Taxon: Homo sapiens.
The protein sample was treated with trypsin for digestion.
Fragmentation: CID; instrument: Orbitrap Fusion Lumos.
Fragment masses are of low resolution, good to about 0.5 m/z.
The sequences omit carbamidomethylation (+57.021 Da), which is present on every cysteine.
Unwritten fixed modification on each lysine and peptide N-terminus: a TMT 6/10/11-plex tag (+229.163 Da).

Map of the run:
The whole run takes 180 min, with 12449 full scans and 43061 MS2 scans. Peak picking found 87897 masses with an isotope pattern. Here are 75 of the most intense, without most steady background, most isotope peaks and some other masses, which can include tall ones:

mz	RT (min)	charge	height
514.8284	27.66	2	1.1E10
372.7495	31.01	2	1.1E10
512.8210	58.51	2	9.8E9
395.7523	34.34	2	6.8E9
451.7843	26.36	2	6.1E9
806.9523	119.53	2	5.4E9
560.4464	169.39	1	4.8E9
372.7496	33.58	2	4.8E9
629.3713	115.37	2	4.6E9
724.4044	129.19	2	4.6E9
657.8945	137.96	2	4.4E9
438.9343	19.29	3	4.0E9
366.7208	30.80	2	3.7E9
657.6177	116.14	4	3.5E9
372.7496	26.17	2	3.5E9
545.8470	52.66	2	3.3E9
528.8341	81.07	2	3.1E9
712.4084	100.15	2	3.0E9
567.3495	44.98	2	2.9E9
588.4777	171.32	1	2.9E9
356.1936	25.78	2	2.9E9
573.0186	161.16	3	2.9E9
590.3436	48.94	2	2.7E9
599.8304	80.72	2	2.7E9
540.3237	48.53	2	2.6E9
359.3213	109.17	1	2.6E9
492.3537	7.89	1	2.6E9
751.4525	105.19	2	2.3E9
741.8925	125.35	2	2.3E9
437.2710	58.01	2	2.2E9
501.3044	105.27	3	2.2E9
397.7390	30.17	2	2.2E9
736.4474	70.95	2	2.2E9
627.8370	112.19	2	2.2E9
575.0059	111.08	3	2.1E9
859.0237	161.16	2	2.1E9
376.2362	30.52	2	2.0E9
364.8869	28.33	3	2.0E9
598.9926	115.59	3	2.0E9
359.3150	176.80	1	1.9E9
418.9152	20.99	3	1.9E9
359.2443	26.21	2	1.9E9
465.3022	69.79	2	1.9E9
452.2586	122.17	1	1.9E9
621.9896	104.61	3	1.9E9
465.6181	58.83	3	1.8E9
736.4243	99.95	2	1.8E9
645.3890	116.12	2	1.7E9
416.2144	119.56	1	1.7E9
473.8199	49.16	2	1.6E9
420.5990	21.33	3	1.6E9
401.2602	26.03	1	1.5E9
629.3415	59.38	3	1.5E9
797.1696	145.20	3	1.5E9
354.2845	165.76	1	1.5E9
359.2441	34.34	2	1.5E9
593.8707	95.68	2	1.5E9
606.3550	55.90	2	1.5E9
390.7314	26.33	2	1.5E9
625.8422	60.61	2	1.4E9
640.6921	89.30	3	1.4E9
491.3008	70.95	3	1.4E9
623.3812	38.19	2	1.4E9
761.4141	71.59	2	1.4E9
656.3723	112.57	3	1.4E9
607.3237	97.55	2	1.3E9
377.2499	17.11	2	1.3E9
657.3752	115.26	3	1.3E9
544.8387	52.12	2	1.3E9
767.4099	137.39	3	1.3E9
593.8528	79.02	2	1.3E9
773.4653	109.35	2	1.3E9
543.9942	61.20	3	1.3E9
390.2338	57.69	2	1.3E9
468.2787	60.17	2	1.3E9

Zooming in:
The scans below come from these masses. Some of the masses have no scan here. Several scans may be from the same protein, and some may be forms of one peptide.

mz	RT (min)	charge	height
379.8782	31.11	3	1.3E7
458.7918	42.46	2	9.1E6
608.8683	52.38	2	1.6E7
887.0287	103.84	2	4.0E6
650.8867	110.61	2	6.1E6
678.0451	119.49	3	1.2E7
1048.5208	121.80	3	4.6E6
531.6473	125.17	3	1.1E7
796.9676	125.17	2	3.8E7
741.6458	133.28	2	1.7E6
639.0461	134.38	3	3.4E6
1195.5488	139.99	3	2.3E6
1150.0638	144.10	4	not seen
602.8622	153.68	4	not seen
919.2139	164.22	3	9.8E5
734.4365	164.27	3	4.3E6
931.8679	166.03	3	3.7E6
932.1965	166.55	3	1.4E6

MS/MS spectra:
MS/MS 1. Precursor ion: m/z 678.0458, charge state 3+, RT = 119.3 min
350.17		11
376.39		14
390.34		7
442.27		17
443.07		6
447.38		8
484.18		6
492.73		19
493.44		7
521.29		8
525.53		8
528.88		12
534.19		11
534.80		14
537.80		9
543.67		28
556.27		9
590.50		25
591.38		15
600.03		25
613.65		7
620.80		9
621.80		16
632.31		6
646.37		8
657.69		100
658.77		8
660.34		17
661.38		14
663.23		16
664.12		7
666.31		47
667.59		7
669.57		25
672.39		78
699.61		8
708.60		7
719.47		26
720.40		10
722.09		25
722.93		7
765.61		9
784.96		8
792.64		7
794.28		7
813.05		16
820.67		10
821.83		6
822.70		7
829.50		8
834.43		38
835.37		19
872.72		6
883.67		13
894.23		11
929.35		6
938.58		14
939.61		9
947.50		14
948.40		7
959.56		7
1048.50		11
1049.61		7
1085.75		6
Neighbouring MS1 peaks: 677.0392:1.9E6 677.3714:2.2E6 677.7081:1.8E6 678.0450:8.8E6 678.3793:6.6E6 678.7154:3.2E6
Assignments: 390.34 = y3; 442.27 = b6++; 543.67 = b8++; 590.50 = y5; 600.03 = b9++; 657.69 = b10++; 667.59 = y12++; 672.39 = precursor-H2O+++; 699.61 = b4; 719.47 = y6; 720.40 = y6 isotope; 722.09 = b11++; 765.61 = b12++; 834.43 = y7; 835.37 = y7 isotope; 872.72 = b14++; 883.67 = b6; 947.50 = y8; 948.40 = y8 isotope; 1048.50 = y9; 1049.61 = y9 isotope; 1085.75 = b8
Ranking:
* RAIELATTLDESLTNR (0.99)

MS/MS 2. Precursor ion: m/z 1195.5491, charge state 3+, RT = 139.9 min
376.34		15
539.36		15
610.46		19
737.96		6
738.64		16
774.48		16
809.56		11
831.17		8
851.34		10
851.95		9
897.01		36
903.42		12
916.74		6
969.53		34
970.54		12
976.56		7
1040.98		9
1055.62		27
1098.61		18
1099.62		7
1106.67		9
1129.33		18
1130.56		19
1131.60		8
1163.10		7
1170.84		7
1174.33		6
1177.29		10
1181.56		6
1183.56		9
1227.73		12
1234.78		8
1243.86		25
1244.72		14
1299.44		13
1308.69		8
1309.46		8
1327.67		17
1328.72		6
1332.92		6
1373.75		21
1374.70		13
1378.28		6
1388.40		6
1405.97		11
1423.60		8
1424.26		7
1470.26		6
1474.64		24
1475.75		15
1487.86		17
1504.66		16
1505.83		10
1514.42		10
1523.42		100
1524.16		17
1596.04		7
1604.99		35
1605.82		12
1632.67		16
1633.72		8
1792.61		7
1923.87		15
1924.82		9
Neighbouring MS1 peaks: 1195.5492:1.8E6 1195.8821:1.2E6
Assignments: 376.34 = y1; 539.36 = y2; 610.46 = y3; 737.96 = y10++; 738.64 = y4; 774.48 = b6; 809.56 = y5; 831.17 = y11++; 897.01 = b14++; 903.42 = b7; 969.53 = y6; 970.54 = y6 isotope; 976.56 = y13++; 1055.62 = b16++; 1098.61 = y7; 1099.62 = y7 isotope; 1129.33 = b17++; 1130.56 = b9; 1131.60 = b9 isotope; 1170.84 = y16++; 1181.56 = y8-H2O; 1227.73 = y17++ or b10-NH3; 1234.78 = b19-H2O++; 1243.86 = b19++; 1327.67 = y9; 1328.72 = y9 isotope; 1373.75 = b11; 1374.70 = b11 isotope; 1388.40 = b21++; 1405.97 = y20++; 1423.60 = b22++; 1474.64 = y10; 1475.75 = y10 isotope; 1487.86 = b23++; 1504.66 = b12; 1505.83 = b12 isotope; 1514.42 = b24-H2O++; 1523.42 = b24++; 1604.99 = b25++; 1632.67 = b13; 1633.72 = b13 isotope; 1792.61 = b14; 1923.87 = b15; 1924.82 = b15 isotope
Ranking:
* EGTSAVENLNEMQCMWFQTECAQAYK at M+1 (0.75)
* EGTSAVENLNEMQ(+0.98)CMWFQTECAQAYK (0.10)

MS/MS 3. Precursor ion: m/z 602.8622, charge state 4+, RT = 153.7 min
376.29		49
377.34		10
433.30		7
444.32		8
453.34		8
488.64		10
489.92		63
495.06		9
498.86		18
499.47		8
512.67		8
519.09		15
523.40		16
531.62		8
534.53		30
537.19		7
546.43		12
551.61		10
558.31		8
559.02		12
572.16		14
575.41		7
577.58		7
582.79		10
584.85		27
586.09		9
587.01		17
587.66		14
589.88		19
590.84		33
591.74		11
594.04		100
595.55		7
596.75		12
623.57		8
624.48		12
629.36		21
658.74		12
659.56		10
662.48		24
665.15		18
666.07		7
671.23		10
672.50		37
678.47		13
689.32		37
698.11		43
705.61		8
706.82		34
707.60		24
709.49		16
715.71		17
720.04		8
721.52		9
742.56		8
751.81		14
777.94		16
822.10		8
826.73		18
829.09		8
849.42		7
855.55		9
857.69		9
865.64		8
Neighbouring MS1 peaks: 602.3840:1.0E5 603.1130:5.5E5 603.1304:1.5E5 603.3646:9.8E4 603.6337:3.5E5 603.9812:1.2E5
Assignments: 376.29 = y1; 377.34 = y1 isotope; 523.40 = y2; 534.53 = b9++; 624.48 = y3; 665.15 = b11++; 706.82 = y11++; 715.71 = b12++; 721.52 = b5-H2O; 822.10 = b14++; 857.69 = b15++
Ranking:
* ILIIGGSIANFTNVAATFK (0.90)

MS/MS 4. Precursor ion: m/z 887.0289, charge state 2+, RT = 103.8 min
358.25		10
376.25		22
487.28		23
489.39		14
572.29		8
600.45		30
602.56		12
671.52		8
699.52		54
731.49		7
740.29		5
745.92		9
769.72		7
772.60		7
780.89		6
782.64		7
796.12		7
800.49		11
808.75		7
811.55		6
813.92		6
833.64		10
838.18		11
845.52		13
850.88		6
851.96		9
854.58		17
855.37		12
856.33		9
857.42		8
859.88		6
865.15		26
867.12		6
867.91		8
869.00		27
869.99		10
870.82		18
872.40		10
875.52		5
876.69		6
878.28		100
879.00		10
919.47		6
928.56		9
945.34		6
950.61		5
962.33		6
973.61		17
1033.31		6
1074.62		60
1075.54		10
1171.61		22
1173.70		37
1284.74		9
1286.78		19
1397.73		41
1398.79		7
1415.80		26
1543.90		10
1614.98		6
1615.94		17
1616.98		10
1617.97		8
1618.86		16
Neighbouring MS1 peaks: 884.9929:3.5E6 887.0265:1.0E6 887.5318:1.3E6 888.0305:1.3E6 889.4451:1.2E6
Assignments: 358.25 = b1; 376.25 = y1; 487.28 = b2; 489.39 = y2; 572.29 = a3; 600.45 = b3; 602.56 = y3; 671.52 = a4; 699.52 = b4; 731.49 = y4; 800.49 = b5; 845.52 = y5; 878.28 = precursor-H2O++; 879.00 = precursor-NH3++; 928.56 = b6; 973.61 = y6; 1074.62 = y7; 1075.54 = y7 isotope; 1171.61 = b8; 1173.70 = y8; 1284.74 = b9; 1286.78 = y9; 1397.73 = b10; 1415.80 = y10
Ranking:
* QELVTQNELLK (0.99)

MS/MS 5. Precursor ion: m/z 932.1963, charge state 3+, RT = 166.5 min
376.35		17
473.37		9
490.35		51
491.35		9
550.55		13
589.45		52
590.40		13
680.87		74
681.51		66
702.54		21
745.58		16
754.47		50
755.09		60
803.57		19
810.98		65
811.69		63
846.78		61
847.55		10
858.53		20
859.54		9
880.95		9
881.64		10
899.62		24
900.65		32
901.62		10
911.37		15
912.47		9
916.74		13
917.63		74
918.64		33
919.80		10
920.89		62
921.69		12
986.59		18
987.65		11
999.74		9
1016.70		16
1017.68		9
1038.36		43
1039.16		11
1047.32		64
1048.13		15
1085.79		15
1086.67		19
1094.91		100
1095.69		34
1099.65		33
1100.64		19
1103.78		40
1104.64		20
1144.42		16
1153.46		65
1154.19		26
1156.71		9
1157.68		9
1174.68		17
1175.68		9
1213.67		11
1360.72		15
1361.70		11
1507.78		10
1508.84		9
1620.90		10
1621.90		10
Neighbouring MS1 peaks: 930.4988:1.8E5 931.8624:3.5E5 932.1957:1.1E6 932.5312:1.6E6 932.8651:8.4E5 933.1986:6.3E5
Assignments: 376.35 = y1; 473.37 = y2-NH3; 490.35 = y2; 491.35 = y2 isotope; 550.55 = b9++; 589.45 = y3; 590.40 = y3 isotope; 680.87 = b11++; 702.54 = y4; 745.58 = b12-H2O++ or b5; 754.47 = b12++; 803.57 = y5; 810.98 = b13++; 846.78 = b14++; 858.53 = b6; 859.54 = b6 isotope; 899.62 = y6-H2O; 917.63 = y6; 918.64 = y6 isotope; 986.59 = b8; 987.65 = b8 isotope; 999.74 = y7-NH3; 1016.70 = y7; 1017.68 = y7 isotope; 1038.36 = b18-H2O++; 1047.32 = b18++; 1085.79 = y8-H2O; 1086.67 = y8-NH3; 1094.91 = b19-H2O++; 1099.65 = b9; 1100.64 = b9 isotope; 1103.78 = y8 or b19++; 1144.42 = b20-H2O++; 1153.46 = b20++; 1156.71 = y9-H2O; 1157.68 = y9-NH3; 1174.68 = y9; 1175.68 = y9 isotope; 1213.67 = b10; 1360.72 = b11; 1361.70 = b11 isotope; 1507.78 = b12; 1508.84 = b12 isotope; 1620.90 = b13; 1621.90 = b13 isotope
Ranking:
* N(+0.98)GETLLGAINFFIASVNTLVNK (0.85)

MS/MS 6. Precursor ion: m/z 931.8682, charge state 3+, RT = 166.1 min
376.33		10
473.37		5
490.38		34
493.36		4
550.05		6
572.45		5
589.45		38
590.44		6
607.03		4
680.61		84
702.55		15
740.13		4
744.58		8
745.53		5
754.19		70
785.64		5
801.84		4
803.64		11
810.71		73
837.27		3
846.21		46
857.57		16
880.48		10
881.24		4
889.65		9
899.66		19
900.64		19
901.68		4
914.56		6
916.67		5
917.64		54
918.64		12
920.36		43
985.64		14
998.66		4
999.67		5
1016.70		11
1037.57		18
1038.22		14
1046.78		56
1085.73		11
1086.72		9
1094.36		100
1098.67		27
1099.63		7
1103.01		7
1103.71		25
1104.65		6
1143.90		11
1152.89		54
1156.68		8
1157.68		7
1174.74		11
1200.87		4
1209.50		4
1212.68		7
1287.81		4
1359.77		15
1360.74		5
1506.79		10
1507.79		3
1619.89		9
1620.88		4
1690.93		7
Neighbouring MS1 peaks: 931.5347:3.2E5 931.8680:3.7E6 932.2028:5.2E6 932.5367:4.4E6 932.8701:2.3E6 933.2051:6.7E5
Compared with scan 5, this peptide measures about 0.98 Da lighter. The peaks in common include that scan's y1, y2, y3, y4, y5, y6, y7 and y9.
Assignments: 376.33 = y1; 473.37 = y2-NH3; 490.38 = y2; 493.36 = b8++; 572.45 = y3-NH3; 589.45 = y3; 590.44 = y3 isotope; 680.61 = b11++; 702.55 = y4; 744.58 = b5; 745.53 = b5 isotope; 754.19 = b12++; 785.64 = y5-H2O; 803.64 = y5; 810.71 = b13++; 837.27 = b14-H2O++; 846.21 = b14++; 857.57 = b6; 880.48 = b15-H2O++; 889.65 = b15++; 899.66 = y6-H2O; 914.56 = b7; 917.64 = y6; 918.64 = y6 isotope; 985.64 = b8; 998.66 = y7-H2O; 999.67 = y7-NH3; 1016.70 = y7; 1037.57 = b18-H2O++; 1046.78 = b18++; 1085.73 = y8-H2O; 1094.36 = b19-H2O++; 1098.67 = b9; 1099.63 = b9 isotope; 1103.71 = y8; 1104.65 = y8 isotope; 1143.90 = b20-H2O++; 1152.89 = b20++; 1156.68 = y9-H2O; 1174.74 = y9; 1200.87 = b21-H2O++; 1212.68 = b10; 1287.81 = y10; 1359.77 = b11; 1360.74 = b11 isotope; 1506.79 = b12; 1507.79 = b12 isotope; 1619.89 = b13; 1620.88 = b13 isotope; 1690.93 = b14
Ranking:
* NGETLLGAINFFIASVNTLVNK (0.99)

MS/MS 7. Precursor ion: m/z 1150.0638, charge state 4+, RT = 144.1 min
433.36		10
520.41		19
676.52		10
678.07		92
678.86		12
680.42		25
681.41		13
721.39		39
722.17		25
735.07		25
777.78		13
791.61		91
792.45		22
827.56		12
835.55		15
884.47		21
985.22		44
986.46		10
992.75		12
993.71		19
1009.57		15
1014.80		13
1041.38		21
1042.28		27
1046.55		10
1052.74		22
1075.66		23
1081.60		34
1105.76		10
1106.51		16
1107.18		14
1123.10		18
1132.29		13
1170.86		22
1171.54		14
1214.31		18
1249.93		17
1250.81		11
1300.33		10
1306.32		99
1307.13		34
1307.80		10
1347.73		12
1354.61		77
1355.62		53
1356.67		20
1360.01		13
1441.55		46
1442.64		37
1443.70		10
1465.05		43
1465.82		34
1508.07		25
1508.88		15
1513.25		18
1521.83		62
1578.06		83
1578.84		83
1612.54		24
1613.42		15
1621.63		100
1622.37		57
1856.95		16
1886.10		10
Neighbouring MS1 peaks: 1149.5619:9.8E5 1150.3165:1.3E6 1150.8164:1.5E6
Assignments: 433.36 = y2; 520.41 = y3; 676.52 = b4; 678.07 = b10++ or y10++; 680.42 = y4; 681.41 = y4 isotope; 721.39 = y11++; 777.78 = y12++; 827.56 = y5; 835.55 = b13++; 884.47 = y6; 992.75 = b7 or y16++; 1042.28 = b17++; 1106.51 = b18++; 1170.86 = b19++; 1249.93 = b21++; 1354.61 = y10; 1355.62 = y10 isotope; 1441.55 = y11; 1442.64 = y11 isotope; 1465.05 = b25++; 1508.07 = y26++; 1521.83 = b26++; 1578.06 = b27++; 1621.63 = y28++ or b28++; 1856.95 = b32++
Ranking:
* HLPVGCVSFQN(+0.98)ISSNVLEESAISDDILSPDEEGFCSGK at M+1 (0.40)
* HLPVGCVSFQNISSNVLEESAISDDILSPDEEGFCSGK at M+2 (0.30)
* HLPVGCVSFQ(+0.98)NISSNVLEESAISDDILSPDEEGFCSGK at M+1 (0.10)
* HLPVGCVSFQNISSN(+0.98)VLEESAISDDILSPDEEGFCSGK at M+1 (0.10)
A deamidated peptide is hard to tell from a heavier isotope of the unmodified one.

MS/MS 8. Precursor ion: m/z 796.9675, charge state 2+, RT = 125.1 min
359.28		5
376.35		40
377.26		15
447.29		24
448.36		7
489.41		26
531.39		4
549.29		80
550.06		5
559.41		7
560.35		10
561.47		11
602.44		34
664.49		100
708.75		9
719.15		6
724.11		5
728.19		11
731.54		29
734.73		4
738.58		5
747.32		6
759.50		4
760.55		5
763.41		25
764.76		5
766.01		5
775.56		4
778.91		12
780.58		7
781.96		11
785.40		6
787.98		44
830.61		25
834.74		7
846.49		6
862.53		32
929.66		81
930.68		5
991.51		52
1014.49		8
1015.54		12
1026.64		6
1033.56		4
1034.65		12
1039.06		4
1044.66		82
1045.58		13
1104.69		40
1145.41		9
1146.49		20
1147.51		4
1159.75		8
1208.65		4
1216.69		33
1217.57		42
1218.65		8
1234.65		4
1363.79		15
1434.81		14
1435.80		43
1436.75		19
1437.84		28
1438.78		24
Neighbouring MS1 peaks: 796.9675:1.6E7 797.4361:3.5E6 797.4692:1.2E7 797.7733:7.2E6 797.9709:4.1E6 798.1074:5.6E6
Assignments: 359.28 = y1-NH3; 376.35 = y1; 377.26 = b1; 489.41 = y2; 531.39 = b3-H2O; 549.29 = b3; 602.44 = y3; 664.49 = b4; 731.54 = y4; 763.41 = b5; 787.98 = precursor-H2O++; 830.61 = y5; 862.53 = b6; 929.66 = y6; 930.68 = y6 isotope; 991.51 = b7; 1026.64 = y7-H2O; 1044.66 = y7; 1045.58 = y7 isotope; 1104.69 = b8; 1159.75 = y8; 1216.69 = y9; 1217.57 = b9; 1218.65 = b9 isotope
Ranking:
* FGDDVVEIIK (0.99)

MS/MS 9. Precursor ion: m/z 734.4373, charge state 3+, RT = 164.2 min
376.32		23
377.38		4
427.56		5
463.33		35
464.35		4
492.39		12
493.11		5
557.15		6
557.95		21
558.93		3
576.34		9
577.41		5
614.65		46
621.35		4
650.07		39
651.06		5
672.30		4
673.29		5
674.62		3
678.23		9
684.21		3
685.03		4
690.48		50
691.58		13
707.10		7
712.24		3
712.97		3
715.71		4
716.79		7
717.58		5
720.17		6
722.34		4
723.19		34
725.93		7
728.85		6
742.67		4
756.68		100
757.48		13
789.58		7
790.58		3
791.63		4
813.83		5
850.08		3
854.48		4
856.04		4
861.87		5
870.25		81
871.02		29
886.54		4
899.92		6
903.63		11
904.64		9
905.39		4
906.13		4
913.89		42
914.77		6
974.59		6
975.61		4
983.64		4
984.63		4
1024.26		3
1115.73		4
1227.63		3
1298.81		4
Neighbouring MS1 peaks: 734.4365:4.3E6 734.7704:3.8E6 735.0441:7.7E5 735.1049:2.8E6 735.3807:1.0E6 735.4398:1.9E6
Assignments: 376.32 = y1; 377.38 = y1 isotope; 463.33 = y2; 464.35 = y2 isotope; 492.39 = b7++; 557.95 = b8++; 576.34 = y3; 614.65 = b9++; 650.07 = b10++; 674.62 = y10++; 690.48 = y4; 691.58 = y4 isotope; 707.10 = b11++; 756.68 = b12++; 789.58 = y5; 790.58 = y5 isotope; 870.25 = b14++; 886.54 = y6-NH3; 903.63 = y6; 913.89 = b15++; 974.59 = y7; 975.61 = y7 isotope; 983.64 = b7; 1298.81 = b10
Ranking:
* GIDIIIEMLANVNLSK (0.99)

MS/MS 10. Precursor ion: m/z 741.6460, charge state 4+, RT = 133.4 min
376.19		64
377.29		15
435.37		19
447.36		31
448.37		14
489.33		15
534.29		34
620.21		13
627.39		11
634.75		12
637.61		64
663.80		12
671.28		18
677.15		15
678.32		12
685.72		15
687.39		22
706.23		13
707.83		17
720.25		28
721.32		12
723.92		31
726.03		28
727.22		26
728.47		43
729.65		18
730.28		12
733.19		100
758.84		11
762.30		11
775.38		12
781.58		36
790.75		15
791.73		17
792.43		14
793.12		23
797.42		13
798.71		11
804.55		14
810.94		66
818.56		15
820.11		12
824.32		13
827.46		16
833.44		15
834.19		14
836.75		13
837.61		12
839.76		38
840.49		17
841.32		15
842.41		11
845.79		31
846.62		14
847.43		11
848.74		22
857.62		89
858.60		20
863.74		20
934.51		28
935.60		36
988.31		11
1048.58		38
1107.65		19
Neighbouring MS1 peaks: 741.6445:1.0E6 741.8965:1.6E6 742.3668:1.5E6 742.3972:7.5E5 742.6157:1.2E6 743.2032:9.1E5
Assignments: 376.19 = y1; 377.29 = y1 isotope; 447.36 = y2; 534.29 = y3; 845.79 = y14++; 848.74 = b13++; 934.51 = b6; 1107.65 = b17++
Ranking:
* QFIDSNPNQPLVILEM(+15.99)ESGASAK at M+1 (0.90)

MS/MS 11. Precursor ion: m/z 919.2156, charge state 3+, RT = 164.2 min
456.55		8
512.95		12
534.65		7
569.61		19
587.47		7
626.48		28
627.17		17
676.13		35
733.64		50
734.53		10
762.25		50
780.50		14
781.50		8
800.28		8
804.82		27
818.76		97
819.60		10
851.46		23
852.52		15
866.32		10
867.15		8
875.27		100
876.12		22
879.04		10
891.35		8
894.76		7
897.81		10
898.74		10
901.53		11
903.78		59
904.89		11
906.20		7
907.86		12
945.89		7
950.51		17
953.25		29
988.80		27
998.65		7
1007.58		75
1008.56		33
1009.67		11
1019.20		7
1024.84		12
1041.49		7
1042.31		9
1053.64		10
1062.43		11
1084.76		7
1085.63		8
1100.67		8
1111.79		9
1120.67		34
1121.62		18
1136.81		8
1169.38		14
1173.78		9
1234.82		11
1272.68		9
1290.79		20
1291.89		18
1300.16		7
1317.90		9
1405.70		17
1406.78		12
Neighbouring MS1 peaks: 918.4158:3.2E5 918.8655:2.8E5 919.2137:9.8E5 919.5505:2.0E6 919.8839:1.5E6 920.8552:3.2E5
Assignments: 456.55 = b4++; 512.95 = b5++; 569.61 = b6++; 587.47 = b1; 626.48 = b7++; 676.13 = b8++; 733.64 = b9++; 762.25 = b10++; 780.50 = y6 or b3-H2O; 818.76 = b11++; 851.46 = y7; 852.52 = y7 isotope; 866.32 = b12-H2O++ or y16++; 875.27 = b12++; 903.78 = b13++; 950.51 = y8; 953.25 = b14++; 988.80 = b15++; 1007.58 = y9; 1008.56 = y9 isotope; 1024.84 = b5; 1062.43 = b16++; 1111.79 = b17++; 1120.67 = y10; 1121.62 = y10 isotope; 1169.38 = b18++; 1234.82 = b19++ or b7-NH3; 1290.79 = y12; 1291.89 = y12 isotope; 1405.70 = y13; 1406.78 = y13 isotope
Ranking:
* KPNLILNVDGLIGVAFVDMLR (0.99)

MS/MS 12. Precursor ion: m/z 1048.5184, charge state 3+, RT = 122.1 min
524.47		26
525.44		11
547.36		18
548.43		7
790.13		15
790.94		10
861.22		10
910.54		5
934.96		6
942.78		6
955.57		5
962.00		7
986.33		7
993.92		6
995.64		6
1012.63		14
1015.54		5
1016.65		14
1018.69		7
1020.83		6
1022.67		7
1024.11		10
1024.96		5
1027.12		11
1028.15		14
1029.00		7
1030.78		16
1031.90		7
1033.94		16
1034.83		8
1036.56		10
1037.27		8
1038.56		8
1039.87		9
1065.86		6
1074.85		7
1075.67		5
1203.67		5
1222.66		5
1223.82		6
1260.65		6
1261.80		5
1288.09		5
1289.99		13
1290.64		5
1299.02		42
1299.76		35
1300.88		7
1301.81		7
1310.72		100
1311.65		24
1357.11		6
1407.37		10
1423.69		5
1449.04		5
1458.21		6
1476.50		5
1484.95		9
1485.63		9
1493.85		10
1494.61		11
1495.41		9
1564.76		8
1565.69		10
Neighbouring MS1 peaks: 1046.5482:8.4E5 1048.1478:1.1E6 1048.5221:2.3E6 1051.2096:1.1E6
Assignments: no ion series assigned
Ranking: not identified

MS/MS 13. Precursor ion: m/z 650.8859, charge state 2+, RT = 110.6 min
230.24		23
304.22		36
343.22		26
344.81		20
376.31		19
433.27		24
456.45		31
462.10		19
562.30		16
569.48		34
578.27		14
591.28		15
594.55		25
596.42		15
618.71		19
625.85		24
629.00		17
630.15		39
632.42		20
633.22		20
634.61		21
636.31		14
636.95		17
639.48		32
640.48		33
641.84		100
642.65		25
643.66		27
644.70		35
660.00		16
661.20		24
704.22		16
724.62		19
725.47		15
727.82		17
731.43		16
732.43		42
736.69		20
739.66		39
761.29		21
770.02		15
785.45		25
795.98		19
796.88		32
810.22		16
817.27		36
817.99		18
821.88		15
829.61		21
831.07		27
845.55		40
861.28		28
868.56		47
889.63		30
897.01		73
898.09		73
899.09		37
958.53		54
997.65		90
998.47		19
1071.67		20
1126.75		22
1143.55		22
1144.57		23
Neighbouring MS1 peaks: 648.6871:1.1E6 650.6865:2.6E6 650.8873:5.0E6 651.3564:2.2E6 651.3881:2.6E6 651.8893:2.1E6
Assignments: 304.22 = y2; 343.22 = b1; 433.27 = y3; 456.45 = b2; 562.30 = y4; 569.48 = b3; 640.48 = b4; 641.84 = precursor-H2O++; 732.43 = y6; 739.66 = b5; 845.55 = y7; 868.56 = b6; 958.53 = y8; 997.65 = b7; 998.47 = b7 isotope; 1126.75 = b8
Ranking:
* LLIAVEEER (0.99)

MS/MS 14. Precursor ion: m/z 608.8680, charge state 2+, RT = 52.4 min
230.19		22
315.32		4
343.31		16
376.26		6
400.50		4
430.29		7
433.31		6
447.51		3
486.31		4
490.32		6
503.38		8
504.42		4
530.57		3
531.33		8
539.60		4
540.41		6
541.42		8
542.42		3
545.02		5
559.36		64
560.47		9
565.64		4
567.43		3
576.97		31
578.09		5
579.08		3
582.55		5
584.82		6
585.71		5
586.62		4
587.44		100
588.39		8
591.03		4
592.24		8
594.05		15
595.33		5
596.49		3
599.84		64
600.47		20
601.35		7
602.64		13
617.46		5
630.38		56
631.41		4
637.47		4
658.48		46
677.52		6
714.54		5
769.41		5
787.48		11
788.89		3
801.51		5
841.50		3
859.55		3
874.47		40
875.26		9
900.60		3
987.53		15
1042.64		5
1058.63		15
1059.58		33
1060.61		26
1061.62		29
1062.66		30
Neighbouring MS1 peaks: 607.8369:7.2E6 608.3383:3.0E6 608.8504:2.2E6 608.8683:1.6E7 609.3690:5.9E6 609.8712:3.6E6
Assignments: 315.32 = a1; 343.31 = b1; 376.26 = y1; 430.29 = b2; 433.31 = y2; 490.32 = y3; 531.33 = a3; 541.42 = b3-H2O; 542.42 = b3-H2O isotope; 559.36 = b3; 560.47 = b3 isotope; 587.44 = y4; 588.39 = y4 isotope; 599.84 = precursor-H2O++; 630.38 = b4; 631.41 = b4 isotope; 658.48 = y5; 769.41 = y6-H2O; 787.48 = y6; 841.50 = b7; 874.47 = y7
Ranking:
* LSEAPGGK (0.99)

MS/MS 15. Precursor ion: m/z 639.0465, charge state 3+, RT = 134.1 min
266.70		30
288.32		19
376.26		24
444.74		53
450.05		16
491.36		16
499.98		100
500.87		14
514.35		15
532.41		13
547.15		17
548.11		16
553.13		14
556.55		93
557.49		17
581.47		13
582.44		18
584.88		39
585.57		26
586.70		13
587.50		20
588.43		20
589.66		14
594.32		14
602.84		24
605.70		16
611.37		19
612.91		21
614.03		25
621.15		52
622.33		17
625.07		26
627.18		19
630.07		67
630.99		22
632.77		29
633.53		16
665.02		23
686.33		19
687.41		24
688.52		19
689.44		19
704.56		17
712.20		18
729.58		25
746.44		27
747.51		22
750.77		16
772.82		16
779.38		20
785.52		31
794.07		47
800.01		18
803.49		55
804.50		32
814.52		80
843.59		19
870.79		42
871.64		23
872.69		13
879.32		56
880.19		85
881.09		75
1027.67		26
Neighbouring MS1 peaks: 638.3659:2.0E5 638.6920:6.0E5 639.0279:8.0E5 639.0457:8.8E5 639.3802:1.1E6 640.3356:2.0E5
Assignments: 266.70 = y2++; 376.26 = y1; 444.74 = y6++; 450.05 = b6++; 514.35 = b7++ or y2-H2O; 532.41 = y2; 587.50 = b3; 665.02 = y10++; 687.41 = y4-NH3; 704.56 = y4; 729.58 = y11++; 785.52 = b5; 794.07 = y12++; 1027.67 = b7
Ranking:
* VEEVVLEAIGDRK (0.99)

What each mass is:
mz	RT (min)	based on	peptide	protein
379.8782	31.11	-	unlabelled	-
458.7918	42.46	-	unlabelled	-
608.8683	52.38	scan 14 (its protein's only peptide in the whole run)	LSEAPGGK	GSE1 (rests on one peptide)
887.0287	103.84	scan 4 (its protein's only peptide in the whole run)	QELVTQNELLK	TNIP1 (rests on one peptide)
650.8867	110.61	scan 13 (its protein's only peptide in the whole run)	LLIAVEEER	ARHGAP42 (rests on one peptide)
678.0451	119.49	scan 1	RAIELATTLDESLTNR	NAA15
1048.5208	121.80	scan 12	unlabelled	-
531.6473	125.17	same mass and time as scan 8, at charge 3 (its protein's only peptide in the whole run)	FGDDVVEIIK	DOCK6 (rests on one peptide)
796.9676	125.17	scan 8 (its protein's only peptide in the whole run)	FGDDVVEIIK	DOCK6 (rests on one peptide)
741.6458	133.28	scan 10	QFIDSNPNQPLVILEM(+15.99)ESGASAK at M+1	AARS1
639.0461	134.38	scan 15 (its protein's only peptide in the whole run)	VEEVVLEAIGDRK	PALM3 (rests on one peptide)
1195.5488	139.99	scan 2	EGTSAVENLNEMQCMWFQTECAQAYK at M+1 (modification uncertain)	NAA15
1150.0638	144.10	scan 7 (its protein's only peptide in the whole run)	HLPVGCVSFQN(+0.98)ISSNVLEESAISDDILSPDEEGFCSGK at M+1 (uncertain)	DOCK6 (rests on one peptide)
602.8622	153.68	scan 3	ILIIGGSIANFTNVAATFK	ACLY
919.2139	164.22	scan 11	KPNLILNVDGLIGVAFVDMLR	ACLY
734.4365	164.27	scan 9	GIDIIIEMLANVNLSK	CRYZ
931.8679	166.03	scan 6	NGETLLGAINFFIASVNTLVNK	ARFIP1
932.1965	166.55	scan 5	N(+0.98)GETLLGAINFFIASVNTLVNK	ARFIP1

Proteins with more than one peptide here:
- Scans 1 and 2: 2 peptides of N-alpha-acetyltransferase 15, NatA auxiliary subunit (NAA15, Q9BXJ9). These scans cover residues 471-496 and 782-797 of its 866 residues.
- Scans 3 and 11: 2 peptides of ATP-citrate synthase (ACLY, P53396). These scans cover residues 337-355 and 1018-1038 of its 1101 residues.
- Scans 7 and 8: 2 peptides of Dedicator of cytokinesis protein 6 (DOCK6, Q96HP0). These scans cover residues 1639-1676 and 1794-1803 of its 2047 residues.